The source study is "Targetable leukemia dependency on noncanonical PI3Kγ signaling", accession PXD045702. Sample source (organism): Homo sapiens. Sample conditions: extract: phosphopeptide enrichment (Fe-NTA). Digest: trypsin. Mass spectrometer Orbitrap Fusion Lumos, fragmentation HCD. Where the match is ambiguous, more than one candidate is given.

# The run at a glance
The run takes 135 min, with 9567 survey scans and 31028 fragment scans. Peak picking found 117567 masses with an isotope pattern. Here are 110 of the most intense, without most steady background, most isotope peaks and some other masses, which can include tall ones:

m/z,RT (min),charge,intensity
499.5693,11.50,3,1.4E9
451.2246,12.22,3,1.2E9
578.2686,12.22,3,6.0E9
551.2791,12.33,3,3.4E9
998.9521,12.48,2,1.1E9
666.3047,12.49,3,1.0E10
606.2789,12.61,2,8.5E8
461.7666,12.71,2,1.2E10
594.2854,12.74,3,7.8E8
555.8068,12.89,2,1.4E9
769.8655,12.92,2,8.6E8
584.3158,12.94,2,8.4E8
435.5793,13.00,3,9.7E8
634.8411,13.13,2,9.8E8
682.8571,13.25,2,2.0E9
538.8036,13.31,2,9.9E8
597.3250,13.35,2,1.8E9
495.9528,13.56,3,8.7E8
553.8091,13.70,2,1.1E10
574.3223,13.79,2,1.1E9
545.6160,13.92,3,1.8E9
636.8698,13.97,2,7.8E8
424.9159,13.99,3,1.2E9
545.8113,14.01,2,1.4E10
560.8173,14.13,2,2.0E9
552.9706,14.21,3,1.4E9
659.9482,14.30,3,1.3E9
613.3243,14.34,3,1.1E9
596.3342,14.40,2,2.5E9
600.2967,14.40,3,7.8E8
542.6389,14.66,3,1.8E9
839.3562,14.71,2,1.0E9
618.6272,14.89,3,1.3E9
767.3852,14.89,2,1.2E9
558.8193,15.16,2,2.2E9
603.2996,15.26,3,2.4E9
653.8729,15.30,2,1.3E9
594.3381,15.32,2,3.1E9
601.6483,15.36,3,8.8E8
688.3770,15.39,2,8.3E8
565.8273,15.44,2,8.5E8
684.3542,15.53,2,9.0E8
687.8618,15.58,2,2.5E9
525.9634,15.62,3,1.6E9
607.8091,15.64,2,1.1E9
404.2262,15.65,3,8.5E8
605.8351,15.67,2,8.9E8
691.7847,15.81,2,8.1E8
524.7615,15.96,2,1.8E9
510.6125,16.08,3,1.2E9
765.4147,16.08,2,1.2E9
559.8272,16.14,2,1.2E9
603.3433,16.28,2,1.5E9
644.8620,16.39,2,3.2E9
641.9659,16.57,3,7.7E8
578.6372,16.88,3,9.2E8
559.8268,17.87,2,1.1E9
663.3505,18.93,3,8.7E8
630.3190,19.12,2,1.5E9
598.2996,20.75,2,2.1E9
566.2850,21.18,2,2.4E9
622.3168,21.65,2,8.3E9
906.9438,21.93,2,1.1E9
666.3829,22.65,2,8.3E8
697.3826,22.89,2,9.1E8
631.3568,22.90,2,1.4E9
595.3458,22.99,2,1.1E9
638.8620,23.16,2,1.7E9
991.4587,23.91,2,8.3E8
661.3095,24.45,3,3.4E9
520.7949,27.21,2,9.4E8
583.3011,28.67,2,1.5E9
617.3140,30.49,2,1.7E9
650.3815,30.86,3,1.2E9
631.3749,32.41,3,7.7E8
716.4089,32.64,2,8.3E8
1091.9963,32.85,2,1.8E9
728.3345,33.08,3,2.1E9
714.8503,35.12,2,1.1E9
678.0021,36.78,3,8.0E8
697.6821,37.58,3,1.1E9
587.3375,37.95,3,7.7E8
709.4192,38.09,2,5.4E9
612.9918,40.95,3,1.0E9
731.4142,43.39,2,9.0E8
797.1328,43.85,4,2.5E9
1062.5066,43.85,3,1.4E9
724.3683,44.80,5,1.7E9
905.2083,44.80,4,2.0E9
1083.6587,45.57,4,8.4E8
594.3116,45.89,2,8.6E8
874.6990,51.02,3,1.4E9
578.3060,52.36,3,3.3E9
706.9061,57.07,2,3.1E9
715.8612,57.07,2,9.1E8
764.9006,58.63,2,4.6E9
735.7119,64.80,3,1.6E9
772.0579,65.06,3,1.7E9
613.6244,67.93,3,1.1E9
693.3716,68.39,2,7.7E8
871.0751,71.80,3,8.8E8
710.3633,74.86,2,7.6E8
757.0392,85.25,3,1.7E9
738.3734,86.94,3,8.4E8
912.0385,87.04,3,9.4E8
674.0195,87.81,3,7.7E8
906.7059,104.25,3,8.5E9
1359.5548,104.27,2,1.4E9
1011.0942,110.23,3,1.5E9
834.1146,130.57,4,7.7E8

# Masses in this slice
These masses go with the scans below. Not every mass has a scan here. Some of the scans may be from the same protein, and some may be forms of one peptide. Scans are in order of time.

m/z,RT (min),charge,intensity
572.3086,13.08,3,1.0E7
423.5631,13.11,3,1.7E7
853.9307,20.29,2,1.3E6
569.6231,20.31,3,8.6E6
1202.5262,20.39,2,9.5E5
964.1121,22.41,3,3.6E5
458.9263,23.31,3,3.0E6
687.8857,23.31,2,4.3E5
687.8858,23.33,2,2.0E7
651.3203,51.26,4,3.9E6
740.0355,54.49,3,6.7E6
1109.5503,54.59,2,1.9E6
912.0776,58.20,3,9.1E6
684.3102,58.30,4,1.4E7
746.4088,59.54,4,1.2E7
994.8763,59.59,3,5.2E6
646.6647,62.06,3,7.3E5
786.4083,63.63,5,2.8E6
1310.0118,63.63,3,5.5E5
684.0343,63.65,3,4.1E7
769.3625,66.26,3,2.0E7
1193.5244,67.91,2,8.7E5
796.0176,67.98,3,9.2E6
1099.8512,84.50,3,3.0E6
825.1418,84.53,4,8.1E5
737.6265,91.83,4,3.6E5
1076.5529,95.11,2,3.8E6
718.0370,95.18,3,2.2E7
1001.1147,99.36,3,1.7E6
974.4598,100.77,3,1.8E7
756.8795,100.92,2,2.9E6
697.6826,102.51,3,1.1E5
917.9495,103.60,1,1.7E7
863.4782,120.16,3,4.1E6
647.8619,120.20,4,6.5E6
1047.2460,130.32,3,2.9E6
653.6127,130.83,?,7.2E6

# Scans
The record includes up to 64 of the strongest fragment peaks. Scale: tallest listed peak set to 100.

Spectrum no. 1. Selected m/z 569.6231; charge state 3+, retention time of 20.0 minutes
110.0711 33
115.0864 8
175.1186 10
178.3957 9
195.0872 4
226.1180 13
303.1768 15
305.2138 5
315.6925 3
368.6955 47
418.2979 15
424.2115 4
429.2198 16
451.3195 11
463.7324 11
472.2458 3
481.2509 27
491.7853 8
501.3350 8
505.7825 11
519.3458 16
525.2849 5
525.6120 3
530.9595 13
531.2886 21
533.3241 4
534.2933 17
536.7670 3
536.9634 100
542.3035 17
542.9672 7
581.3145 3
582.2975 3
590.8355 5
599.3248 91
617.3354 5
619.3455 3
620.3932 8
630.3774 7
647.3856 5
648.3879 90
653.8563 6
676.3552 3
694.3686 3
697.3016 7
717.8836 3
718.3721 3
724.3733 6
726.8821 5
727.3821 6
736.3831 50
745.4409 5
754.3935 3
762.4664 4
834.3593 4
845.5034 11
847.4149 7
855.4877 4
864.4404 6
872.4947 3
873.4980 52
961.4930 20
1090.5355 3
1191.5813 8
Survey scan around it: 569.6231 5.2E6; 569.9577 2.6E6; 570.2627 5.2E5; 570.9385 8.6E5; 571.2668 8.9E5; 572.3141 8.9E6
Proposed sequence: (+304.21)-LTEPQHGLGS(+79.97)QR
ID confidence: very high
Protein: Stromal interaction molecule 1 (STIM1, Q13586)
Peak annotations:
175.1186	y1 +R
303.1768	y2 +Q
697.3016	y6
834.3593	y7 +H
418.2979	b1 +(+304.21)-L
519.3458	b2 +T
648.3879	b3 +E
745.4409	b4 +P
873.4980	b5 +Q
505.7825	b6²⁺ +H
534.2933	b7²⁺ +G
590.8355	b8²⁺ +L
619.3455	b9²⁺ +G
429.2198	y4-H3PO4
542.3035	y5-H3PO4
599.3248	y6-H3PO4
736.3831	y7-H3PO4
368.6955	y7-H3PO4²⁺
864.4404	y8-H3PO4
961.4930	y9-H3PO4
481.2509	y9-H3PO4²⁺
1090.5355	y10-H3PO4
1191.5813	y11-H3PO4
501.3350	b2-H2O
630.3774	b3-H2O
855.4877	b5-H2O
525.2849	b7-H2O²⁺
653.8563	b10-H3PO4²⁺
717.8836	b11-H3PO4²⁺
620.3932	a3
845.5034	a5
536.9634	precursor-H3PO4³⁺
195.0872	HG internal
226.1180	PQ internal
110.0711	imm H
305.2138	whole tag

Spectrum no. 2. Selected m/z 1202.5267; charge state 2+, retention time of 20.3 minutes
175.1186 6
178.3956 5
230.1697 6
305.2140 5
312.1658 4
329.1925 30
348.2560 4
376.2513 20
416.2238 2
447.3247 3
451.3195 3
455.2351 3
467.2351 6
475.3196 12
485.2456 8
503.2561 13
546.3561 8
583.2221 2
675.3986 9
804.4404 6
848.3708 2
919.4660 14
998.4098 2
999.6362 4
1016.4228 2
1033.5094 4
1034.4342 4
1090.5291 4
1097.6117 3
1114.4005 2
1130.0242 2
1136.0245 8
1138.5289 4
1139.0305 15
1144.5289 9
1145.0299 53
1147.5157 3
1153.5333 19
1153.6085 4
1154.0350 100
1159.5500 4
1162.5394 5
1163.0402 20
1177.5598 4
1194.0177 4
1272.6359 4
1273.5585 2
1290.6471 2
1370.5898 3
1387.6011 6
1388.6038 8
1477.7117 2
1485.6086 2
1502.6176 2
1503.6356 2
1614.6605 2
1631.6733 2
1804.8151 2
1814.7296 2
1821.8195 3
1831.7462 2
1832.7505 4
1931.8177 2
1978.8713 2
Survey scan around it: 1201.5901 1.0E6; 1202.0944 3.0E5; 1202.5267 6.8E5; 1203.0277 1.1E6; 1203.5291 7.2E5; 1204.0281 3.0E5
Proposed sequence: (+304.21)-AVAEEDNGSIGEETDS(+79.97)SPGR
ID confidence: moderate
Could also be: (+304.21)-AVAEEDNGSIGEETDSS(+79.97)PGR - very low; (+304.21)-AVAEEDNGS(+79.97)IGEETDSSPGR - very low
Protein: Stromal interaction molecule 1 (STIM1, Q13586)
Peak annotations (top candidate):
175.1186	y1 +R
329.1925	y3 +PG
416.2238	y4 +S
583.2221	y5 +S(+79.97)
1114.4005	y10
376.2513	b1 +(+304.21)-A
475.3196	b2 +V
546.3561	b3 +A
675.3986	b4 +E
804.4404	b5 +E
919.4660	b6 +D
1033.5094	b7 +N
1090.5291	b8 +G
1177.5598	b9 +S
1290.6471	b10 +I
1821.8195	b15
312.1658	y3-NH3
485.2456	y5-H3PO4
1016.4228	y10-H3PO4
1273.5585	y13-H3PO4
1387.6011	y14-H3PO4
1631.6733	y16-H3PO4
1831.7462	y18-H3PO4
1159.5500	b9-H2O
1272.6359	b10-H2O
1804.8151	b15-NH3
348.2560	a1
447.3247	a2
1153.5333	precursor-H3PO4²⁺
1194.0177	precursor-NH3²⁺
305.2140	whole tag
1388.6038	y14-H3PO4 M+1

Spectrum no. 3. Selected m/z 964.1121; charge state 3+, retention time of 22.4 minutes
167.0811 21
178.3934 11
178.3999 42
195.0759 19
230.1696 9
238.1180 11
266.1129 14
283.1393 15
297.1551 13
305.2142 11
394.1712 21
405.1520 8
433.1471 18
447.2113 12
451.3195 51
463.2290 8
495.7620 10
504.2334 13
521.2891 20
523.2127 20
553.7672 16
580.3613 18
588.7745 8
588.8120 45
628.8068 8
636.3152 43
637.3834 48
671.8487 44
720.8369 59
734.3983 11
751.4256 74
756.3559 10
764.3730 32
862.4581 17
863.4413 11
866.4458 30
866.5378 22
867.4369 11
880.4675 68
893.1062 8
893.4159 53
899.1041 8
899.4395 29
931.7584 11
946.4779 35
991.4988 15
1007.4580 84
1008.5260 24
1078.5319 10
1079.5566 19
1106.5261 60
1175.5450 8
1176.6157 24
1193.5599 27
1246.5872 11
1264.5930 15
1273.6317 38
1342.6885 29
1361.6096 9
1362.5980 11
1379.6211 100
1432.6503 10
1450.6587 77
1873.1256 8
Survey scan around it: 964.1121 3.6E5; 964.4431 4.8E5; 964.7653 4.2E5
Proposed sequence: (+304.21)-TDDQENVSADAPS(+79.97)PAQENGEK(+304.21)
ID confidence: very high
Protein: Nuclear prelamin A recognition factor (NARF, Q9UHQ1)
Peak annotations:
451.3195	y1 +K(+304.21)
580.3613	y2 +E
637.3834	y3 +G
751.4256	y4 +N
880.4675	y5 +E
1008.5260	y6 +Q
1079.5566	y7 +A
1176.6157	y8 +P
588.8120	y8²⁺
720.8369	y10²⁺ +PS(+79.97)
756.3559	y11²⁺ +A
521.2891	b2 +(+304.21)-TD
636.3152	b3 +D
764.3730	b4 +Q
893.4159	b5 +E
1007.4580	b6 +N
1106.5261	b7 +V
1193.5599	b8 +S
1264.5930	b9 +A
1379.6211	b10 +D
1450.6587	b11 +A
734.3983	y4-NH3
862.4581	y5-H2O
863.4413	y5-NH3
991.4988	y6-NH3
495.7620	y6-H2O²⁺
1342.6885	y10-H3PO4
671.8487	y10-H3PO4²⁺
1175.5450	b8-H2O
1246.5872	b9-H2O
1361.6096	b10-H2O
1362.5980	b10-NH3
1432.6503	b11-H2O
1078.5319	a7
297.1551	PAQ internal
433.1471	APS(+79.97)P internal
305.2142	whole tag

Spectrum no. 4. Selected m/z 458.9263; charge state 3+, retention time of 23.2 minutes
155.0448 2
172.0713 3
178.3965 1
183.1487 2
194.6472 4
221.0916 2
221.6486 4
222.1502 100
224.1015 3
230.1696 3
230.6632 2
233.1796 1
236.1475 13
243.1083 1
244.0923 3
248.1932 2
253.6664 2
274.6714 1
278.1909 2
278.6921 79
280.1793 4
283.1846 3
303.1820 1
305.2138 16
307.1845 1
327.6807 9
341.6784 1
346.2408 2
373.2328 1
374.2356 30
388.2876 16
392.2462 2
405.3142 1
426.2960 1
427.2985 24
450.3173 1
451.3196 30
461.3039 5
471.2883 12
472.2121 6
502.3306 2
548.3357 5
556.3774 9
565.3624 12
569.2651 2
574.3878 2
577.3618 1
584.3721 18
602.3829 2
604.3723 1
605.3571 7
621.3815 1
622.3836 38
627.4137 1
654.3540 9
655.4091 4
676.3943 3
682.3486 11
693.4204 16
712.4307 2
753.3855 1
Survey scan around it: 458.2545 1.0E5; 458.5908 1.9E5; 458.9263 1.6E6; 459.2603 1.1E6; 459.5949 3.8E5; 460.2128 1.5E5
Proposed sequence: (+304.21)-S(+79.97)PLAGNK(+304.21)
ID confidence: very high
Protein: Lysine-specific demethylase PHF2 (PHF2, O75151)
Peak annotations:
451.3196	y1 +K(+304.21)
565.3624	y2 +N
283.1846	y2²⁺
622.3836	y3 +G
693.4204	y4 +A
472.2121	b1 +(+304.21)-S(+79.97)
569.2651	b2 +P
682.3486	b3 +L
753.3855	b4 +A
548.3357	y2-NH3
274.6714	y2-NH3²⁺
604.3723	y3-H2O
605.3571	y3-NH3
303.1820	y3-NH3²⁺
676.3943	y4-NH3
471.2883	b2-H3PO4
584.3721	b3-H3PO4
655.4091	b4-H3PO4
712.4307	b5-H3PO4
654.3540	a3
243.1083	AGN internal
305.2138	whole tag

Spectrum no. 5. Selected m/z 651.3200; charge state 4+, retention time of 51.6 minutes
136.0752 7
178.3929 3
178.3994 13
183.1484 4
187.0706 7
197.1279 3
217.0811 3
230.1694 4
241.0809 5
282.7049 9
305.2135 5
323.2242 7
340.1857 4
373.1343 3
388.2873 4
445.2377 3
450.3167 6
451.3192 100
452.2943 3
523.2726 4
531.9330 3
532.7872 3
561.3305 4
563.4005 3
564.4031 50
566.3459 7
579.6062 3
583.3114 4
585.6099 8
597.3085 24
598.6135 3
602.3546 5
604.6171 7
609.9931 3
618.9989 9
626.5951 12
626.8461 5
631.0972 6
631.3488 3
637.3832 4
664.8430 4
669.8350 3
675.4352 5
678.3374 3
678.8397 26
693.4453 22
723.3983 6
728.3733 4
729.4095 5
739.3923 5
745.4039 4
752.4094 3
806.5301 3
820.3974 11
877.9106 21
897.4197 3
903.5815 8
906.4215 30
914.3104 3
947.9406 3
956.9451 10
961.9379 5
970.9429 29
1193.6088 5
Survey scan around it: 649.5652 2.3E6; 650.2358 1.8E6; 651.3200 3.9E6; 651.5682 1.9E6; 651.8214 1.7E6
Proposed sequence: (+304.21)-PVRDEYEYVS(+79.97)DDGELK(+304.21)
ID confidence: very high
Protein: Lysine-specific demethylase PHF2 (PHF2, O75151)
Peak annotations:
451.3192	y1 +K(+304.21)
564.4031	y2 +L
282.7049	y2²⁺
693.4453	y3 +E
532.7872	b6²⁺
1193.6088	b7 +E
597.3085	b7²⁺
678.8397	b8²⁺ +Y
728.3733	b9²⁺ +V
675.4352	y3-H2O
669.8350	b8-H2O²⁺
820.3974	b11-H3PO4²⁺
877.9106	b12-H3PO4²⁺
906.4215	b13-H3PO4²⁺
970.9429	b14-H3PO4²⁺
187.0706	GE internal
136.0752	imm Y
305.2135	whole tag

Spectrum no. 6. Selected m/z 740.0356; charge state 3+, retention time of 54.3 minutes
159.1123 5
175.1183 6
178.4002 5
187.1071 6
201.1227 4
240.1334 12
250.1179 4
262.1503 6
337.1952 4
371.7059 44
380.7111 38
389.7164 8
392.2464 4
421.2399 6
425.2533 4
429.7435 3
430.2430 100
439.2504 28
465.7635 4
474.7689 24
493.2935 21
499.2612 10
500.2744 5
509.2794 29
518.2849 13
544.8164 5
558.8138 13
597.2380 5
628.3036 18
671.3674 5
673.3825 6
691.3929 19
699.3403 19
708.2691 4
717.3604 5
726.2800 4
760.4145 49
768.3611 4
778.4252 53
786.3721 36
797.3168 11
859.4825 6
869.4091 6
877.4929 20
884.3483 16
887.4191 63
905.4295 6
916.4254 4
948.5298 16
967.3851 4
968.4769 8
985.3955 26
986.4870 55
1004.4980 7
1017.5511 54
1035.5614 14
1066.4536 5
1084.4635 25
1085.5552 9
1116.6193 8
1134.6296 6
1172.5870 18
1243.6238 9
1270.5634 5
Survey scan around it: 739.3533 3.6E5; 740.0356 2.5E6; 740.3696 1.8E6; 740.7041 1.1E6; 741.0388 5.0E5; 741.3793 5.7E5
Proposed sequence: (+304.21)-STPTSVASVVTSAES(+79.97)PASR
ID confidence: very high
Protein: Transcriptional repressor p66-alpha (GATAD2A, Q86YP4)
Peak annotations:
175.1183	y1 +R
262.1503	y2 +S
430.2430	y4 +PA
597.2380	y5 +S(+79.97)
726.2800	y6 +E
797.3168	y7 +A
884.3483	y8 +S
985.3955	y9 +T
1084.4635	y10 +V
1270.5634	y12 +SV
392.2464	b1 +(+304.21)-S
493.2935	b2 +T
691.3929	b4 +PT
778.4252	b5 +S
877.4929	b6 +V
948.5298	b7 +A
1035.5614	b8 +S
1134.6296	b9 +V
499.2612	y5-H3PO4
628.3036	y6-H3PO4
708.2691	y6-H2O
699.3403	y7-H3PO4
786.3721	y8-H3PO4
887.4191	y9-H3PO4
967.3851	y9-H2O
986.4870	y10-H3PO4
1066.4536	y10-H2O
1085.5552	y11-H3PO4
1172.5870	y12-H3PO4
1243.6238	y13-H3PO4
673.3825	b4-H2O
760.4145	b5-H2O
859.4825	b6-H2O
1017.5511	b8-H2O
1116.6193	b9-H2O
159.1123	SV-CO internal
187.1071	SV internal
201.1227	VT internal

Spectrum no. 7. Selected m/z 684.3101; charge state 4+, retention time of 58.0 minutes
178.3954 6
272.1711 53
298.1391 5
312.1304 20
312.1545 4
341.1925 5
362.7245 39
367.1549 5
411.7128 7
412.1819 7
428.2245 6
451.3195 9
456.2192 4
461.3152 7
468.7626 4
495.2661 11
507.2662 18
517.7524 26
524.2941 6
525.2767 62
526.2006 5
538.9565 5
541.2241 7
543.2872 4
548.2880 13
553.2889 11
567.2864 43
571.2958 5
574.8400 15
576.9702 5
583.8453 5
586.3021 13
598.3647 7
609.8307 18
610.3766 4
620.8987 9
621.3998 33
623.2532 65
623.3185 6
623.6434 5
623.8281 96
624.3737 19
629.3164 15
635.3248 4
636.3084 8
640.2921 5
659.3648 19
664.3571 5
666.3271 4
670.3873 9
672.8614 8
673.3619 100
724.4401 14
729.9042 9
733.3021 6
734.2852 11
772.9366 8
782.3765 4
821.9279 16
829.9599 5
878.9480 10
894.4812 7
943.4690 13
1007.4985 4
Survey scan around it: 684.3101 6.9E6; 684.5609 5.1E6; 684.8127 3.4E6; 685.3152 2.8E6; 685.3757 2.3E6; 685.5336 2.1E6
Proposed sequence: (+304.21)-RPPS(+79.97)PDVIVLS(+79.97)DNEQPSS(+79.97)PR
ID confidence: high
Protein: Transcriptional repressor p66-alpha (GATAD2A, Q86YP4)
Peak annotations:
272.1711	y2 +PR
526.2006	y4 +SS(+79.97)
623.2532	y5 +P
312.1304	y5²⁺
461.3152	b1 +(+304.21)-R
411.7128	b4²⁺ +PPS(+79.97)
517.7524	b6²⁺ +PD
567.2864	b7²⁺ +V
623.8281	b8²⁺ +I
673.3619	b9²⁺ +V
729.9042	b10²⁺ +L
341.1925	y3-H3PO4
428.2245	y4-H3PO4
525.2767	y5-H3PO4
733.3021	y6-H2O
734.2852	y6-NH3
367.1549	y6-H2O²⁺
782.3765	y7-H3PO4
724.4401	b4-H3PO4
362.7245	b4-H3PO4²⁺
468.7626	b6-H3PO4²⁺
574.8400	b8-H3PO4²⁺
624.3737	b9-H3PO4²⁺
664.3571	b9-H2O²⁺
821.9279	b12-H3PO4²⁺
878.9480	b13-H3PO4²⁺
943.4690	b14-H3PO4²⁺
1007.4985	b15-H3PO4²⁺
312.1545	PDV internal

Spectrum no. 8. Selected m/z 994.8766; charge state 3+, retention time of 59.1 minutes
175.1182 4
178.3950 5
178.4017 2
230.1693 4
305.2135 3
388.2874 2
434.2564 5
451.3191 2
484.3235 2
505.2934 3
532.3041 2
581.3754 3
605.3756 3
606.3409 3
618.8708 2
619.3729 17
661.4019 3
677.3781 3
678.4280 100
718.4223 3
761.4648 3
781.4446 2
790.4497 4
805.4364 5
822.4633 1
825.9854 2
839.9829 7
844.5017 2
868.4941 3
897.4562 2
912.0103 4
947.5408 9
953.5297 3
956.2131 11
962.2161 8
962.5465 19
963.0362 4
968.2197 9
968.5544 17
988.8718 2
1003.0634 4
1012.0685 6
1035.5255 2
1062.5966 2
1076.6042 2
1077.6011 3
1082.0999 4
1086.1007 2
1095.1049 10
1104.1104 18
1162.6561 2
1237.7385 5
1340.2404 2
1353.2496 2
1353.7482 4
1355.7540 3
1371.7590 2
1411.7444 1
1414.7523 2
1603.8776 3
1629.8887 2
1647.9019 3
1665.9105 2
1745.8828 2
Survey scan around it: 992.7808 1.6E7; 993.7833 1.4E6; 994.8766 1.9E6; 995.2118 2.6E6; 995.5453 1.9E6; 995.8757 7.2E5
Proposed sequence: (+304.21)-EATAQK(+304.21)PTGSVGSTVTT(+79.97)PPPLVR
ID confidence: high
Could also be: (+304.21)-EATAQK(+304.21)PTGSVGST(+79.97)VTTPPPLVR - very low
Protein: Transcriptional repressor p66-alpha (GATAD2A, Q86YP4)
Peak annotations (top candidate):
175.1182	y1 +R
484.3235	y4 +PLV
581.3754	y5 +P
678.4280	y6 +P
1745.8828	y17
434.2564	b1 +(+304.21)-E
505.2934	b2 +A
606.3409	b3 +T
677.3781	b4 +A
805.4364	b5 +Q
1237.7385	b6 +K(+304.21)
619.3729	b6²⁺
718.4223	b8²⁺ +PT
790.4497	b10²⁺ +GS
839.9829	b11²⁺ +V
868.4941	b12²⁺ +G
912.0103	b13²⁺ +S
1012.0685	b15²⁺ +TV
1062.5966	b16²⁺ +T
661.4019	y6-NH3
761.4648	y7-H3PO4
1647.9019	y17-H3PO4
781.4446	b10-H2O²⁺
953.5297	b14-H2O²⁺
1003.0634	b15-H2O²⁺
1104.1104	b17-H3PO4²⁺
1355.7540	b22-H3PO4²⁺
962.2161	precursor-H3PO4³⁺
988.8718	precursor-H2O³⁺
305.2135	whole tag
962.5465	precursor-H3PO4³⁺ M+1

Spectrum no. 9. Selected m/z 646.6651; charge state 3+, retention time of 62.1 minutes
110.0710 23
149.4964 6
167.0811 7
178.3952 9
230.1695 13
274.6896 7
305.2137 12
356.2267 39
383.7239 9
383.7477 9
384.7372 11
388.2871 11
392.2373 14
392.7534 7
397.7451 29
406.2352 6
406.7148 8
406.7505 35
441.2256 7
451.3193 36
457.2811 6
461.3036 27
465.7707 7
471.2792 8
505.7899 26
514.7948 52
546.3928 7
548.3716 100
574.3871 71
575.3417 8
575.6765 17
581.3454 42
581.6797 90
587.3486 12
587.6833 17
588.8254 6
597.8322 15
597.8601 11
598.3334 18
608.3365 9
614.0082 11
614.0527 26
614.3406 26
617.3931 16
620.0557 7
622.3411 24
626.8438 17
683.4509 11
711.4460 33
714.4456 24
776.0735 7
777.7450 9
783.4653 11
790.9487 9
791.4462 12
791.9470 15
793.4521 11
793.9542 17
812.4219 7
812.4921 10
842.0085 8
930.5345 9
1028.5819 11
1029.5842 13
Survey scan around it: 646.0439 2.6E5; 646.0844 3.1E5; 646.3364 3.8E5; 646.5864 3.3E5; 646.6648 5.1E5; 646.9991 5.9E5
Proposed sequence: (+304.21)-GVLHTFS(+79.97)PS(+79.97)PK(+304.21)
ID confidence: very high
Protein: Transcriptional repressor p66-alpha (GATAD2A, Q86YP4)
Peak annotations:
451.3193	y1 +K(+304.21)
548.3716	y2 +P
274.6896	y2²⁺
812.4219	y4 +PS(+79.97)
406.7148	y4²⁺
461.3036	b2 +(+304.21)-GV
574.3871	b3 +L
711.4460	b4 +H
356.2267	b4²⁺
812.4921	b5 +T
406.7505	b5²⁺
617.3931	y3-H3PO4
714.4456	y4-H3PO4
441.2256	y5-H3PO4²⁺
397.7451	b5-H2O²⁺
471.2792	b6-H2O²⁺
1028.5819	b7-H3PO4
514.7948	b7-H3PO4²⁺
546.3928	a3
683.4509	a4
614.0082	precursor-H3PO4³⁺
110.0710	imm H
305.2137	whole tag
1029.5842	b7-H3PO4 M+1

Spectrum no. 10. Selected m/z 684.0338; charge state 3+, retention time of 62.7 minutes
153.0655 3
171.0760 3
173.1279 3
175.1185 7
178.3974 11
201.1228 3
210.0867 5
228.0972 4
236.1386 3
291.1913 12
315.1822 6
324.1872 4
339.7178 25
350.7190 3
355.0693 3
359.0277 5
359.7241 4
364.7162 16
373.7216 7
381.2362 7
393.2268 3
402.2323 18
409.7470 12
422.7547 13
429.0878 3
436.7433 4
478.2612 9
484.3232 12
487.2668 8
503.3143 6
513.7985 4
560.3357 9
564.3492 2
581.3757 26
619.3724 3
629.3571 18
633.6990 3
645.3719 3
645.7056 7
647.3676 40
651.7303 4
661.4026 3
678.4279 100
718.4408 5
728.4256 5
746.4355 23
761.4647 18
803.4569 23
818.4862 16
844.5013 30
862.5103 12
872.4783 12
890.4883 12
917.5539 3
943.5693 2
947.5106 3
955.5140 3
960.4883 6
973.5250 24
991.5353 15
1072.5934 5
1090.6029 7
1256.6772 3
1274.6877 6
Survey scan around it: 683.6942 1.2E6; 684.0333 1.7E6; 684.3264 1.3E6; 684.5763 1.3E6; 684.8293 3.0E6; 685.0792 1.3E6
Compared with scan 8, this peptide measures about 932.53 Da lighter. Recurring here: scan 8's y1, y4, y5 and y6.
Proposed sequence: (+304.21)-PTGSVGSTVTT(+79.97)PPPLVR
ID confidence: very high
Protein: Transcriptional repressor p66-alpha (GATAD2A, Q86YP4)
Peak annotations:
175.1185	y1 +R
484.3232	y4 +PLV
581.3757	y5 +P
291.1913	y5²⁺
678.4279	y6 +P
339.7178	y6²⁺
960.4883	y8 +TT(+79.97)
503.3143	b2 +(+304.21)-PT
560.3357	b3 +G
647.3676	b4 +S
746.4355	b5 +V
803.4569	b6 +G
890.4883	b7 +S
991.5353	b8 +T
1090.6029	b9 +V
564.3492	y5-NH3
661.4026	y6-NH3
761.4647	y7-H3PO4
381.2362	y7-H3PO4²⁺
862.5103	y8-H3PO4
629.3571	b4-H2O
728.4256	b5-H2O
872.4783	b7-H2O
973.5250	b8-H2O
1072.5934	b9-H2O
1274.6877	b11-H3PO4
619.3724	a4
718.4408	a5
173.1279	TV-CO internal
201.1228	TV internal

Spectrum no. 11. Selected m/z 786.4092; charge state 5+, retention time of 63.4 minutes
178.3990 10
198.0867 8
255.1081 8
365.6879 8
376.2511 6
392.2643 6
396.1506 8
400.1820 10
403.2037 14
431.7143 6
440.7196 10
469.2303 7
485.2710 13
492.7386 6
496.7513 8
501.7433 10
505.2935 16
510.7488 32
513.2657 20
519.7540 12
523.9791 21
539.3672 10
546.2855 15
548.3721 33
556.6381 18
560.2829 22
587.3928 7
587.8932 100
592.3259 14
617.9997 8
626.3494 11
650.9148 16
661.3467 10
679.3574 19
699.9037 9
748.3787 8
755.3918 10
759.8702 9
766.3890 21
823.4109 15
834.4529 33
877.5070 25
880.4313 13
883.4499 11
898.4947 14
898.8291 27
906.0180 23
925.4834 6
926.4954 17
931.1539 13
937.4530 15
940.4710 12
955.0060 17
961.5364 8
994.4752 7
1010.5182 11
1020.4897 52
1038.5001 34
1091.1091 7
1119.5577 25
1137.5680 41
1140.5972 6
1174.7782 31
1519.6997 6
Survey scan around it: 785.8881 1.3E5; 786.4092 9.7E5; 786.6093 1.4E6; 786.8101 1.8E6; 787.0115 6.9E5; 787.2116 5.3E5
Proposed sequence: (+304.21)-AESSSGGGTVPSSAGILEQGPSPGDGS(+79.97)PPK(+304.21)PK(+304.21)
ID confidence: very high
Protein: Rho GTPase-activating protein 17 (ARHGAP17, Q68EM7)
Peak annotations:
548.3721	y2 +PK(+304.21)
539.3672	y4²⁺ +PK(+304.21)
1174.7782	y5 +P
587.8932	y5²⁺
392.2643	y5³⁺
699.9037	y7²⁺ +GS(+79.97)
834.4529	y10²⁺ +PGD
556.6381	y10³⁺
926.4954	y12²⁺ +PS
617.9997	y12³⁺
955.0060	y13²⁺ +G
931.1539	y22³⁺
376.2511	b1 +(+304.21)-A
505.2935	b2 +E
592.3259	b3 +S
679.3574	b4 +S
766.3890	b5 +S
823.4109	b6 +G
880.4313	b7 +G
937.4530	b8 +G
1038.5001	b9 +T
1137.5680	b10 +V
650.9148	y7-H3PO4²⁺
877.5070	y12-H3PO4²⁺
906.0180	y13-H3PO4²⁺
1010.5182	y14-NH3²⁺
1091.1091	y16-H3PO4²⁺
661.3467	b4-H2O
748.3787	b5-H2O
1020.4897	b9-H2O
1119.5577	b10-H2O
400.1820	PSSAG internal
513.2657	PSSAGI internal

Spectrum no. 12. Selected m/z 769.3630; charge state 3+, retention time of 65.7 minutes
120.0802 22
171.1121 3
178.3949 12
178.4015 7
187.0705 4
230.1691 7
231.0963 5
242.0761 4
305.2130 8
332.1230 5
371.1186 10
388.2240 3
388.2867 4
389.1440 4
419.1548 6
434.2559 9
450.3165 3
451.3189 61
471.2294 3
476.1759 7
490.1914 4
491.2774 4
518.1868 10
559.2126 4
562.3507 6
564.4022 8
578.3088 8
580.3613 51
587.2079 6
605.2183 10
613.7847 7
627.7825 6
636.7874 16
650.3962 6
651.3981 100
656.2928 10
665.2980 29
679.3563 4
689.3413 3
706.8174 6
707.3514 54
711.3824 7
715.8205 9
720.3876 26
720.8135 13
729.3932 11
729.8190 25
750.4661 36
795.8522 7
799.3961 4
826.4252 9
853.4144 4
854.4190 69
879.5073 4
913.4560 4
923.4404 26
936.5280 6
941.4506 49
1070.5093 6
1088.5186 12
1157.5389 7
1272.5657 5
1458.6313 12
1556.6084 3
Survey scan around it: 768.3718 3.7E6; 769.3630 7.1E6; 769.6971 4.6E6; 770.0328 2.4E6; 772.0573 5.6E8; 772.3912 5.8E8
Proposed sequence: (+304.21)-EGSEFSFS(+79.97)DGEVAEK(+304.21)
ID confidence: very high
Protein: Serine/threonine-protein kinase RIO2 (RIOK2, Q9BVS4)
Peak annotations:
451.3189	y1 +K(+304.21)
580.3613	y2 +E
651.3981	y3 +A
750.4661	y4 +V
879.5073	y5 +E
936.5280	y6 +G
434.2559	b1 +(+304.21)-E
491.2774	b2 +G
578.3088	b3 +S
707.3514	b4 +E
854.4190	b5 +F
941.4506	b6 +S
1088.5186	b7 +F
1556.6084	b11
562.3507	y2-H2O
689.3413	b4-H2O
923.4404	b6-H2O
1070.5093	b7-H2O
1157.5389	b8-H3PO4
1272.5657	b9-H3PO4
1458.6313	b11-H3PO4
679.3563	a4
826.4252	a5
913.4560	a6
171.1121	VA internal
187.0705	GE internal
120.0802	imm F
305.2130	whole tag

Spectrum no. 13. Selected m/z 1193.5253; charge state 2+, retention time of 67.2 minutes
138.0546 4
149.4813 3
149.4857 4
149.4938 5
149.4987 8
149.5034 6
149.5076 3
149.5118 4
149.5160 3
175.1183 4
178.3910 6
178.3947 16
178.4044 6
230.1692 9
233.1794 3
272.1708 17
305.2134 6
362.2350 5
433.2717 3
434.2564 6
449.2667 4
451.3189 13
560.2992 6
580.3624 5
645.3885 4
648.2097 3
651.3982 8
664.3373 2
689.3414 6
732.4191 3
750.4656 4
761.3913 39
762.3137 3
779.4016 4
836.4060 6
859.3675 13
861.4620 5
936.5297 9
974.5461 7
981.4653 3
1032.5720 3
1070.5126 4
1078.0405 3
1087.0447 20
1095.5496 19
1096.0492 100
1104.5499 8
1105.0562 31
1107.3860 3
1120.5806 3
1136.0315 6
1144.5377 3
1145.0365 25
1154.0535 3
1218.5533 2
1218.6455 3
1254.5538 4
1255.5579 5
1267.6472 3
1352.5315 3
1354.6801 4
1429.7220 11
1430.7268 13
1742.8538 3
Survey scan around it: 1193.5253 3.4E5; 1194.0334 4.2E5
Against scan 12, this peptide measures about 79.97 Da heavier. The peaks in common include that scan's b1, y1, y2, y3, y4 and y6.
Proposed sequence: (+304.21)-EGS(+79.97)EFSFS(+79.97)DGEVAEK(+304.21)
ID confidence: very high
Protein: Serine/threonine-protein kinase RIO2 (RIOK2, Q9BVS4)
Peak annotations:
451.3189	y1 +K(+304.21)
580.3624	y2 +E
651.3982	y3 +A
750.4656	y4 +V
936.5297	y6 +GE
1218.5533	y8 +S(+79.97)D
434.2564	b1 +(+304.21)-E
1120.5806	y8-H3PO4
1267.6472	y9-H3PO4
1354.6801	y10-H3PO4
560.2992	b3-H3PO4
689.3414	b4-H3PO4
836.4060	b5-H3PO4
1070.5126	b7-H3PO4
1352.5315	b9-H3PO4
1144.5377	precursor-H3PO4²⁺
305.2134	whole tag

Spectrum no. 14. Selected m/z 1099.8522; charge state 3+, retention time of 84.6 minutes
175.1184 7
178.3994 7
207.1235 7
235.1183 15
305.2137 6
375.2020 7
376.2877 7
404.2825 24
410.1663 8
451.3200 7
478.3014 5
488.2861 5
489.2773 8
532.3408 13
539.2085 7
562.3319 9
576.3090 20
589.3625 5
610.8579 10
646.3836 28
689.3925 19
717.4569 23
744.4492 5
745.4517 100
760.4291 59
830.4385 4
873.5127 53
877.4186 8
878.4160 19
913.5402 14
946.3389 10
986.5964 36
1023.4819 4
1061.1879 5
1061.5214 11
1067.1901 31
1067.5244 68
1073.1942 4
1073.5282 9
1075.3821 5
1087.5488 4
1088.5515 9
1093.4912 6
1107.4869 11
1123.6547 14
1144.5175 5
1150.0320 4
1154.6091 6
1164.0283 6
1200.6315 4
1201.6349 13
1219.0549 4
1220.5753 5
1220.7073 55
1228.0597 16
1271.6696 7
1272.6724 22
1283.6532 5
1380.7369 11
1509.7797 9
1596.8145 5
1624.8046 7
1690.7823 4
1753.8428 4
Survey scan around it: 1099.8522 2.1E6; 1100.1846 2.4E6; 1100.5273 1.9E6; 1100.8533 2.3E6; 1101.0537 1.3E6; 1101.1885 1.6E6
Proposed sequence: (+304.21)-VQGGVPAGS(+79.97)DEYEDEC(+57.02)PHLIALSSLNR
ID confidence: very high
Protein: Serine/threonine-protein kinase RIO2 (RIOK2, Q9BVS4)
Peak annotations:
175.1184	y1 +R
489.2773	y4 +SLN
576.3090	y5 +S
689.3925	y6 +L
760.4291	y7 +A
873.5127	y8 +I
986.5964	y9 +L
1123.6547	y10 +H
562.3319	y10²⁺
1220.7073	y11 +P
610.8579	y11²⁺
1380.7369	y12 +C(+57.02)
1509.7797	y13 +E
1624.8046	y14 +D
1753.8428	y15 +E
1023.4819	y17²⁺ +EY
404.2825	b1 +(+304.21)-V
532.3408	b2 +Q
589.3625	b3 +G
646.3836	b4 +G
745.4517	b5 +V
913.5402	b7 +PA
1228.0597	y22-H3PO4²⁺
1154.6091	b10-H3PO4
1283.6532	b11-H3PO4
1690.7823	b14-H3PO4
1107.4869	b18-H3PO4²⁺
1164.0283	b19-H3PO4²⁺
1220.5753	b20-H3PO4²⁺
376.2877	a1
717.4569	a5
1067.1901	precursor-H3PO4³⁺
207.1235	PH-CO internal
235.1183	PH internal
305.2137	whole tag
1067.5244	precursor-H3PO4³⁺ M+1

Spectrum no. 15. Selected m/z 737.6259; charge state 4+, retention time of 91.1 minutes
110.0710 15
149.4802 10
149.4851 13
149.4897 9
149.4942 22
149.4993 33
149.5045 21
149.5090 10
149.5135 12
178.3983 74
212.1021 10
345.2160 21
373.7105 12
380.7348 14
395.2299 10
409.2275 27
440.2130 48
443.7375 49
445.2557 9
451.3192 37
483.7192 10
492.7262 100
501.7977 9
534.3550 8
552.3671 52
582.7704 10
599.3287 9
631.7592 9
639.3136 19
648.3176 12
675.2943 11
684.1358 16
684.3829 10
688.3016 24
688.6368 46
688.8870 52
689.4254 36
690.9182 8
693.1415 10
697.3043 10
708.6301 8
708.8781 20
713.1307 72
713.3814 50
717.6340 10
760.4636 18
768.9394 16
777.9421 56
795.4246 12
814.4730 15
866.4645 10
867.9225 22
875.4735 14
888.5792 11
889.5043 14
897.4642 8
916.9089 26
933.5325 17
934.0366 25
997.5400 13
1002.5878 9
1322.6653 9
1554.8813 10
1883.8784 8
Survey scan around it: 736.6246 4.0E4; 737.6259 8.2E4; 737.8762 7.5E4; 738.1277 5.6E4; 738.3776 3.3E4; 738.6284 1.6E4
Proposed sequence: (+304.21)-SRES(+79.97)AS(+79.97)PTIPNLDLLEAHTK(+304.21)
ID confidence: moderate
Could also be: (+304.21)-S(+79.97)RESAS(+79.97)PTIPNLDLLEAHTK(+304.21) - very low
Protein: Lysine-specific demethylase PHF2 (PHF2, O75151)
Peak annotations (top candidate):
451.3192	y1 +K(+304.21)
552.3671	y2 +T
689.4254	y3 +H
345.2160	y3²⁺
760.4636	y4 +A
380.7348	y4²⁺
889.5043	y5 +E
445.2557	y5²⁺
1002.5878	y6 +L
501.7977	y6²⁺
1554.8813	y11
777.9421	y11²⁺
933.5325	y14²⁺ +PTI
697.3043	b9²⁺
916.9089	b13²⁺
534.3550	y2-H2O
768.9394	y11-H2O²⁺
373.7105	b4-H3PO4²⁺
409.2275	b5-H3PO4²⁺
492.7262	b6-H3PO4²⁺
631.7592	b8-H2O²⁺
648.3176	b9-H3PO4²⁺
688.3016	b9-H2O²⁺
867.9225	b13-H3PO4²⁺
713.1307	precursor-H3PO4⁴⁺
212.1021	PN internal
440.2130	PNLD internal
110.0710	imm H
713.3814	precursor-H3PO4⁴⁺ M+1
934.0366	y14²⁺ M+1

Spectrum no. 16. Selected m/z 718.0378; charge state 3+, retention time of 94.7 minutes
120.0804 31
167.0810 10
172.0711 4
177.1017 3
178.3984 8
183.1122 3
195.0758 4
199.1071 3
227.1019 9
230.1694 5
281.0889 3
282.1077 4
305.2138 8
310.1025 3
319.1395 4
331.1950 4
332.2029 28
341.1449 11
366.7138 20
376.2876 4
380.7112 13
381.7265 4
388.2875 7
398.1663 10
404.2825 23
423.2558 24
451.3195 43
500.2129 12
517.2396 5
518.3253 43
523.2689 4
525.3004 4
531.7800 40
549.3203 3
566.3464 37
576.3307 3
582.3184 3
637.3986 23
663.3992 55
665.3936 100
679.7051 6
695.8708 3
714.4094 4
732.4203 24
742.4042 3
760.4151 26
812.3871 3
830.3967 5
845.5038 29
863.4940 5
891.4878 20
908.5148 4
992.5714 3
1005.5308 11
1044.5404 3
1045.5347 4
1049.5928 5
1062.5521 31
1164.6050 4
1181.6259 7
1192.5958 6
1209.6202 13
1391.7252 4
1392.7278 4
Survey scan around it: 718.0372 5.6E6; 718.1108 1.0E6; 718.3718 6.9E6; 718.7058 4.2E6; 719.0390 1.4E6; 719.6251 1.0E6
Proposed sequence: (+304.21)-VNFPENGFLS(+79.97)PDK(+304.21)
ID confidence: very high
Protein: DnaJ homolog subfamily A member 1 (DNAJA1, P31689)
Peak annotations:
451.3195	y1 +K(+304.21)
566.3464	y2 +D
663.3992	y3 +P
332.2029	y3²⁺
830.3967	y4 +S(+79.97)
404.2825	b1 +(+304.21)-V
518.3253	b2 +N
665.3936	b3 +F
891.4878	b5 +PE
1005.5308	b6 +N
1062.5521	b7 +G
1209.6202	b8 +F
549.3203	y2-NH3
732.4203	y4-H3PO4
812.3871	y4-H2O
366.7138	y4-H3PO4²⁺
845.5038	y5-H3PO4
423.2558	y5-H3PO4²⁺
992.5714	y6-H3PO4
1049.5928	y7-H3PO4
525.3004	y7-H3PO4²⁺
582.3184	y8-H3PO4²⁺
1044.5404	b7-H2O
1045.5347	b7-NH3
1192.5958	b8-NH3
1391.7252	b10-H3PO4
376.2876	a1
637.3986	a3
863.4940	a5
1181.6259	a8
172.0711	NG internal
199.1071	PE-CO internal
227.1019	PE internal
281.0889	LS(+79.97) internal
319.1395	NGF internal
341.1449	PEN internal
398.1663	PENG internal
120.0804	imm F
305.2138	whole tag
1392.7278	b10-H3PO4 M+1

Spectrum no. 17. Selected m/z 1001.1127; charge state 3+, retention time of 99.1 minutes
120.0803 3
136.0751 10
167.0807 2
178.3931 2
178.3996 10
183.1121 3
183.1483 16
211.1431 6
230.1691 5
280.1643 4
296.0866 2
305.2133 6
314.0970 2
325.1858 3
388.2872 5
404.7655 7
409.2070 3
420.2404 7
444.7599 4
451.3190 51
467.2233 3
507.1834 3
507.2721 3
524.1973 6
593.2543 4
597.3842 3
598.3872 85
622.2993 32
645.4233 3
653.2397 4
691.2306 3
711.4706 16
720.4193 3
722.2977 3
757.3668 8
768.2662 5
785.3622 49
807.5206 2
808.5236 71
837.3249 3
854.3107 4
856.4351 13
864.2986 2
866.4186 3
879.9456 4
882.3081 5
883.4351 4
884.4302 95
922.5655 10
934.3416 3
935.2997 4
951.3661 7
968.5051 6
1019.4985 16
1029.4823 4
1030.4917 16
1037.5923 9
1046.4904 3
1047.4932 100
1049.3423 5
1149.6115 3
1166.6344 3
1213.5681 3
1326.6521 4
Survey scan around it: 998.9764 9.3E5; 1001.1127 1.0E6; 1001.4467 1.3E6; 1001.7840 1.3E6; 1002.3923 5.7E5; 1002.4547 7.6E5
Proposed sequence: (+304.21)-DSDYVYPS(+79.97)LES(+79.97)DEDNPIFK(+304.21)
ID confidence: very high
Protein: Lysine-specific demethylase PHF2 (PHF2, O75151)
Peak annotations:
451.3190	y1 +K(+304.21)
598.3872	y2 +F
711.4706	y3 +I
808.5236	y4 +P
404.7655	y4²⁺
922.5655	y5 +N
1037.5923	y6 +D
1166.6344	y7 +E
420.2404	b1 +(+304.21)-D
507.2721	b2 +S
622.2993	b3 +D
785.3622	b4 +Y
884.4302	b5 +V
1047.4932	b6 +Y
1149.6115	y7-NH3
866.4186	b5-H2O
1029.4823	b6-H2O
1213.5681	b8-H3PO4
1326.6521	b9-H3PO4
757.3668	a4
856.4351	a5
1019.4985	a6
183.1483	PI-CO internal
211.1431	PI internal
325.1858	NPI internal
507.1834	PS(+79.97)LE internal
120.0803	imm F
136.0751	imm Y
305.2133	whole tag

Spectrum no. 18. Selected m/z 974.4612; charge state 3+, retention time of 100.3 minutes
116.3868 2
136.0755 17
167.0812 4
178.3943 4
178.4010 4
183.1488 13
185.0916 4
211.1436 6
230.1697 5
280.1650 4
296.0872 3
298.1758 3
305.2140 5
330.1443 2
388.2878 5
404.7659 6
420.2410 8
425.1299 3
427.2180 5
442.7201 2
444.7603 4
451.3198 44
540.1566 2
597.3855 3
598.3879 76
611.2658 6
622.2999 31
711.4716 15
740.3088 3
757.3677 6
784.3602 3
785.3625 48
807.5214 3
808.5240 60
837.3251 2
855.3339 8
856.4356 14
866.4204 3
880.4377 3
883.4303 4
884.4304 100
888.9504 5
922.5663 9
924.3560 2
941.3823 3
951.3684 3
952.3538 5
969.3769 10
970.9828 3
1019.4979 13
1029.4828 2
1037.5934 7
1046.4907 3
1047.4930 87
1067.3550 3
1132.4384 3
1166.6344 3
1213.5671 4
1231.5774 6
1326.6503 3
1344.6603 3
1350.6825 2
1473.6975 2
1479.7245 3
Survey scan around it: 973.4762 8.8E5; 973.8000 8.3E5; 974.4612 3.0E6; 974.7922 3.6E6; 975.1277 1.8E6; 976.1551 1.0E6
Against scan 17, this peptide measures about 79.95 Da lighter. The peaks in common include scan 17's y1, y2, y3, y4, y4²⁺, y5, y6 and y7.
Proposed sequence: (+304.21)-DSDYVYPSLES(+79.97)DEDNPIFK(+304.21)
ID confidence: very high
Protein: Lysine-specific demethylase PHF2 (PHF2, O75151)
Peak annotations:
451.3198	y1 +K(+304.21)
598.3879	y2 +F
711.4716	y3 +I
808.5240	y4 +P
404.7659	y4²⁺
922.5663	y5 +N
1037.5934	y6 +D
1166.6344	y7 +E
420.2410	b1 +(+304.21)-D
622.2999	b3 +SD
785.3625	b4 +Y
884.4304	b5 +V
1047.4930	b6 +Y
1231.5774	b8 +PS
1344.6603	b9 +L
1473.6975	b10 +E
1350.6825	y9-H3PO4
1479.7245	y10-H3PO4
888.9504	y13-H3PO4²⁺
866.4204	b5-H2O
1029.4828	b6-H2O
1213.5671	b8-H2O
1326.6503	b9-H2O
757.3677	a4
856.4356	a5
1019.4979	a6
167.0812	PS-H2O internal
183.1488	PI-CO internal
185.0916	PS internal
211.1436	PI internal
280.1650	PSL-H2O internal
298.1758	PSL internal
427.2180	PSLE internal
136.0755	imm Y
305.2140	whole tag

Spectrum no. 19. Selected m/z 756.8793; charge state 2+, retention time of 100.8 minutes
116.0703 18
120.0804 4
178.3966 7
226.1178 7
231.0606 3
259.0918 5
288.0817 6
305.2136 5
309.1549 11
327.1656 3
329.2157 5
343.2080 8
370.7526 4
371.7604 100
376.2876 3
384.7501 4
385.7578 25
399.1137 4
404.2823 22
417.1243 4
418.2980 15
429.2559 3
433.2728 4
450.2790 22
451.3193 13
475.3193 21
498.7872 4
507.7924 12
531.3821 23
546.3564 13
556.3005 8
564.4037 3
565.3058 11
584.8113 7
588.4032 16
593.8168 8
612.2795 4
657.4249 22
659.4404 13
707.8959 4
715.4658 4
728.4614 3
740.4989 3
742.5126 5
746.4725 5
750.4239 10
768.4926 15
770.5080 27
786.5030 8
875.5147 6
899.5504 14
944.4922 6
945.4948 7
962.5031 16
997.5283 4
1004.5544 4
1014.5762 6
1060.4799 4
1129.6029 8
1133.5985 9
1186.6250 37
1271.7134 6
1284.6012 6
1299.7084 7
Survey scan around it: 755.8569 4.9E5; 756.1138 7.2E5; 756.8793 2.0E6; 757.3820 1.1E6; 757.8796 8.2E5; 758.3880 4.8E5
Proposed sequence: (+304.21)-VALS(+79.97)LEDDGLP
ID confidence: very high
Protein: Low-density lipoprotein receptor-related protein 8 (LRP8, Q14114)
Peak annotations:
116.0703	y1 +P
404.2823	b1 +(+304.21)-V
475.3193	b2 +A
588.4032	b3 +L
997.5283	b6 +S(+79.97)LE
1284.6012	b9 +DDG
657.4249	b4-H3PO4
770.5080	b5-H3PO4
899.5504	b6-H3PO4
1014.5762	b7-H3PO4
1129.6029	b8-H3PO4
1186.6250	b9-H3PO4
1299.7084	b10-H3PO4
376.2876	a1
707.8959	precursor-H3PO4²⁺
288.0817	DDG internal
417.1243	EDDG internal
305.2136	whole tag

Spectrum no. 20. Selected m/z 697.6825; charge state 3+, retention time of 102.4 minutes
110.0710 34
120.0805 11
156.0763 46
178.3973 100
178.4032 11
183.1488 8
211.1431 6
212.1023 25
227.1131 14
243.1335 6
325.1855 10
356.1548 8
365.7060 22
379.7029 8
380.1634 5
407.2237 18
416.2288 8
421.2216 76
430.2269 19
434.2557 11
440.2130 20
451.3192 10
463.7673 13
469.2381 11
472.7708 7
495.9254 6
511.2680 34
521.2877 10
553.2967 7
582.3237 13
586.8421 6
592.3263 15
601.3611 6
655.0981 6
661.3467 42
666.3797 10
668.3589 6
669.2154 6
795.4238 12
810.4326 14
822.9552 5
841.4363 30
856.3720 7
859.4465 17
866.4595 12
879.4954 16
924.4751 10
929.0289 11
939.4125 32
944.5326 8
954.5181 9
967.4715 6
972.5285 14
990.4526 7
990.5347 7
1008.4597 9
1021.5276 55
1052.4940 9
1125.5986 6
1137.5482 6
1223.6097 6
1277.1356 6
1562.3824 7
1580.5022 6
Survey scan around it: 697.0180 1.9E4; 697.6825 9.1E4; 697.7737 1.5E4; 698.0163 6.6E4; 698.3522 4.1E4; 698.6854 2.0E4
Proposed sequence: (+304.21)-ESAS(+79.97)PTIPNLDLLEAH
ID confidence: very high
Protein: Lysine-specific demethylase PHF2 (PHF2, O75151)
Peak annotations:
156.0763	y1 +H
227.1131	y2 +A
356.1548	y3 +E
469.2381	y4 +L
582.3237	y5 +L
810.4326	y7 +LD
924.4751	y8 +N
1021.5276	y9 +P
511.2680	y9²⁺
434.2557	b1 +(+304.21)-E
521.2877	b2 +S
592.3263	b3 +A
856.3720	b5 +S(+79.97)P
661.3467	b4-H3PO4
859.4465	b6-H3PO4
939.4125	b6-H2O
972.5285	b7-H3PO4
1052.4940	b7-H2O
325.1855	IPN internal
440.2130	PNLD internal
553.2967	PNLDL internal
666.3797	PNLDLL internal
110.0710	imm H

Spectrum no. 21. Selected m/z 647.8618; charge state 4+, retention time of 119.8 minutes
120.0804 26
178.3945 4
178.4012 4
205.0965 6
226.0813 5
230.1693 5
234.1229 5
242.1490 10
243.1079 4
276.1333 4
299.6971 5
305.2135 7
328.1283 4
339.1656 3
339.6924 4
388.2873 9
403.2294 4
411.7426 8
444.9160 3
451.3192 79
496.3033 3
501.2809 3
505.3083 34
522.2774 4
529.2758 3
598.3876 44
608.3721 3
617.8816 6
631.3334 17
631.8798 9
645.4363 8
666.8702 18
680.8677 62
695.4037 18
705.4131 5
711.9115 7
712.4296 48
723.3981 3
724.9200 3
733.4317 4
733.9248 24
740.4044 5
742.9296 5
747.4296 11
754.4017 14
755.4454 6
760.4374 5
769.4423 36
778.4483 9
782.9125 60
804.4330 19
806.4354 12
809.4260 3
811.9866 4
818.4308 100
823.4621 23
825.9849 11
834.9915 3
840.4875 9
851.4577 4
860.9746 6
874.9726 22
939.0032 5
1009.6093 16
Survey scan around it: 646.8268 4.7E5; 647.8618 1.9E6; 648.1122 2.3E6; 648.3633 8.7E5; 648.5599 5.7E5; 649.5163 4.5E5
Proposed sequence: (+304.21)-ALRPPTS(+79.97)PGVFGALQNFK(+304.21)
ID confidence: high
Could also be: (+304.21)-ALRPPT(+79.97)SPGVFGALQNFK(+304.21) - very low
Protein: Lysine-specific demethylase PHF2 (PHF2, O75151)
Peak annotations (top candidate):
451.3192	y1 +K(+304.21)
598.3876	y2 +F
299.6971	y2²⁺
712.4296	y3 +N
840.4875	y4 +Q
645.4363	b3 +(+304.21)-ALR
631.3334	b9²⁺
680.8677	b10²⁺ +V
754.4017	b11²⁺ +F
782.9125	b12²⁺ +G
818.4308	b13²⁺ +A
874.9726	b14²⁺ +L
939.0032	b15²⁺ +Q
695.4037	y3-NH3
823.4621	y4-NH3
1009.6093	b7-H3PO4
505.3083	b7-H3PO4²⁺
631.8798	b10-H3PO4²⁺
705.4131	b11-H3PO4²⁺
733.9248	b12-H3PO4²⁺
769.4423	b13-H3PO4²⁺
809.4260	b13-H2O²⁺
825.9849	b14-H3PO4²⁺
205.0965	FG internal
242.1490	LQ internal
243.1079	QN internal
276.1333	FGA internal
529.2758	PGVFGA internal
120.0804	imm F
305.2135	whole tag

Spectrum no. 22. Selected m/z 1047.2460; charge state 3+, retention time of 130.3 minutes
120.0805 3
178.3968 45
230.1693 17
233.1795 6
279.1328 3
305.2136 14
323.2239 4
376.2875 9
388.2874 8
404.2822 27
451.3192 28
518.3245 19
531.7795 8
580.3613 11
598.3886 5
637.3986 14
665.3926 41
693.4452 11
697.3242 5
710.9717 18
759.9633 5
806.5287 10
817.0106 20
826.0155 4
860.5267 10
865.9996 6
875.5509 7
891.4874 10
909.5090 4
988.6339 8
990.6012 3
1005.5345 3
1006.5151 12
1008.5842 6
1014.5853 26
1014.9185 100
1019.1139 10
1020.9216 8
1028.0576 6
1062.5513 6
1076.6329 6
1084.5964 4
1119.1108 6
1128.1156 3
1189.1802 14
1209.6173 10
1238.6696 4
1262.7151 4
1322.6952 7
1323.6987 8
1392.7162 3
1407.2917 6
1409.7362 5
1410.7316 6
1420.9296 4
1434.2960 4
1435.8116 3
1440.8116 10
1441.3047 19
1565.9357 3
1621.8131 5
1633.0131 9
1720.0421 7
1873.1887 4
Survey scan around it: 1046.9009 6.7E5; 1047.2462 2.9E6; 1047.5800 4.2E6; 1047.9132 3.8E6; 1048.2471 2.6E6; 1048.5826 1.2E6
Relative to scan 16, this peptide measures about 987.62 Da heavier. The peaks in common include that scan's b1, b2, b3, b5, b6, b7, b8 and y1.
Proposed sequence: (+304.21)-VNFPENGFLSPDK(+304.21)LS(+79.97)LLEK(+304.21)
ID confidence: very high
Protein: DnaJ homolog subfamily A member 1 (DNAJA1, P31689)
Peak annotations:
451.3192	y1 +K(+304.21)
580.3613	y2 +E
693.4452	y3 +L
806.5287	y4 +L
759.9633	y7²⁺ +K(+304.21)LS(+79.97)
865.9996	y9²⁺ +PD
909.5090	y10²⁺ +S
404.2822	b1 +(+304.21)-V
518.3245	b2 +N
665.3926	b3 +F
891.4874	b5 +PE
1005.5345	b6 +N
1062.5513	b7 +G
1209.6173	b8 +F
1322.6952	b9 +L
1409.7362	b10 +S
1621.8131	b12 +PD
875.5509	y5-H3PO4
988.6339	y6-H3PO4
1420.9296	y7-H3PO4
710.9717	y7-H3PO4²⁺
1633.0131	y9-H3PO4
817.0106	y9-H3PO4²⁺
1720.0421	y10-H3PO4
860.5267	y10-H3PO4²⁺
990.6012	y12-H3PO4²⁺
1019.1139	y13-H3PO4²⁺
1189.1802	y16-H3PO4²⁺
1262.7151	y17-H3PO4²⁺
1392.7162	b10-NH3
376.2875	a1
637.3986	a3
1014.5853	precursor-H3PO4³⁺
120.0805	imm F
305.2136	whole tag
1323.6987	b9 M+1
1410.7316	b10 M+1

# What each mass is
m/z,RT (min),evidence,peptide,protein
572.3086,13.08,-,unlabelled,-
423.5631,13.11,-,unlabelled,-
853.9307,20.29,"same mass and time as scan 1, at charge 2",(+304.21)-LTEPQHGLGS(+79.97)QR,STIM1
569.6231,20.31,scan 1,(+304.21)-LTEPQHGLGS(+79.97)QR,STIM1
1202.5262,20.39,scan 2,(+304.21)-AVAEEDNGSIGEETDS(+79.97)SPGR (site uncertain),STIM1
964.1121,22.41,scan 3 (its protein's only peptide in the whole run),(+304.21)-TDDQENVSADAPS(+79.97)PAQENGEK(+304.21),NARF (rests on one peptide)
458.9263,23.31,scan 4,(+304.21)-S(+79.97)PLAGNK(+304.21),PHF2
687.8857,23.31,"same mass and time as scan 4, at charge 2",(+304.21)-S(+79.97)PLAGNK(+304.21),PHF2
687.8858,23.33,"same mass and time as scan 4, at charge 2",(+304.21)-S(+79.97)PLAGNK(+304.21),PHF2
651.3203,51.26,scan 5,(+304.21)-PVRDEYEYVS(+79.97)DDGELK(+304.21),PHF2
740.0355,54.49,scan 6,(+304.21)-STPTSVASVVTSAES(+79.97)PASR,GATAD2A
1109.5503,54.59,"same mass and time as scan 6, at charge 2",(+304.21)-STPTSVASVVTSAES(+79.97)PASR,GATAD2A
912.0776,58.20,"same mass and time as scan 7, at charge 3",(+304.21)-RPPS(+79.97)PDVIVLS(+79.97)DNEQPSS(+79.97)PR,GATAD2A
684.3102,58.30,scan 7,(+304.21)-RPPS(+79.97)PDVIVLS(+79.97)DNEQPSS(+79.97)PR,GATAD2A
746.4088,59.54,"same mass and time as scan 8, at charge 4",(+304.21)-EATAQK(+304.21)PTGSVGSTVTT(+79.97)PPPLVR (site uncertain),GATAD2A
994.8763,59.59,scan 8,(+304.21)-EATAQK(+304.21)PTGSVGSTVTT(+79.97)PPPLVR (site uncertain),GATAD2A
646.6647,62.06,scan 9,(+304.21)-GVLHTFS(+79.97)PS(+79.97)PK(+304.21),GATAD2A
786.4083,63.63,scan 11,(+304.21)-AESSSGGGTVPSSAGILEQGPSPGDGS(+79.97)PPK(+304.21)PK(+304.21),ARHGAP17
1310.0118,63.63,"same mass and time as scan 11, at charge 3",(+304.21)-AESSSGGGTVPSSAGILEQGPSPGDGS(+79.97)PPK(+304.21)PK(+304.21),ARHGAP17
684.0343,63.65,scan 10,(+304.21)-PTGSVGSTVTT(+79.97)PPPLVR,GATAD2A
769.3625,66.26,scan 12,(+304.21)-EGSEFSFS(+79.97)DGEVAEK(+304.21),RIOK2
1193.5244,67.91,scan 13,(+304.21)-EGS(+79.97)EFSFS(+79.97)DGEVAEK(+304.21),RIOK2
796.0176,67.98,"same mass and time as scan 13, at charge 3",(+304.21)-EGS(+79.97)EFSFS(+79.97)DGEVAEK(+304.21),RIOK2
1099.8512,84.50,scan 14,(+304.21)-VQGGVPAGS(+79.97)DEYEDEC(+57.02)PHLIALSSLNR,RIOK2
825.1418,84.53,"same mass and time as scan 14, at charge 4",(+304.21)-VQGGVPAGS(+79.97)DEYEDEC(+57.02)PHLIALSSLNR,RIOK2
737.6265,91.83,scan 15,(+304.21)-SRES(+79.97)AS(+79.97)PTIPNLDLLEAHTK(+304.21) (site uncertain),PHF2
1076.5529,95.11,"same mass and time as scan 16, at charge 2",(+304.21)-VNFPENGFLS(+79.97)PDK(+304.21),DNAJA1
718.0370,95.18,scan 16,(+304.21)-VNFPENGFLS(+79.97)PDK(+304.21),DNAJA1
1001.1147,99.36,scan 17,(+304.21)-DSDYVYPS(+79.97)LES(+79.97)DEDNPIFK(+304.21),PHF2
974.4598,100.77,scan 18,(+304.21)-DSDYVYPSLES(+79.97)DEDNPIFK(+304.21),PHF2
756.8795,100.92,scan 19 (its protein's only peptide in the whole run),(+304.21)-VALS(+79.97)LEDDGLP,LRP8 (rests on one peptide)
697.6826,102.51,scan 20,(+304.21)-ESAS(+79.97)PTIPNLDLLEAH,PHF2
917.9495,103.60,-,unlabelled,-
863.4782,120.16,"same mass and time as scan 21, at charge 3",(+304.21)-ALRPPTS(+79.97)PGVFGALQNFK(+304.21) (site uncertain),PHF2
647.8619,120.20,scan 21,(+304.21)-ALRPPTS(+79.97)PGVFGALQNFK(+304.21) (site uncertain),PHF2
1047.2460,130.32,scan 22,(+304.21)-VNFPENGFLSPDK(+304.21)LS(+79.97)LLEK(+304.21),DNAJA1
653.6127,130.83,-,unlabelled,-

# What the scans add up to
- Scans 1 and 2: 2 peptides of Stromal interaction molecule 1 (STIM1, Q13586). These scans cover residues 503-514 and 652-671 of its 685 residues.
- Scans 4, 5, 15, 17, 18, 20 and 21: 6 peptides of Lysine-specific demethylase PHF2 (PHF2, O75151). These scans cover residues 534-553, 625-631, 649-666, 672-687 and 872-890 of its 1096 residues.
- Scans 6, 7, 8, 9 and 10: 5 peptides of Transcriptional repressor p66-alpha (GATAD2A, Q86YP4). These scans cover residues 97-116, 173-195, 326-344 and 540-550 of its 633 residues.
- Scans 12, 13 and 14: 2 peptides of Serine/threonine-protein kinase RIO2 (RIOK2, Q9BVS4). These scans cover residues 330-344 and 434-460 of its 552 residues.
- Scans 16 and 22: 2 peptides of DnaJ homolog subfamily A member 1 (DNAJA1, P31689). These scans cover residues 326-344 of its 397 residues.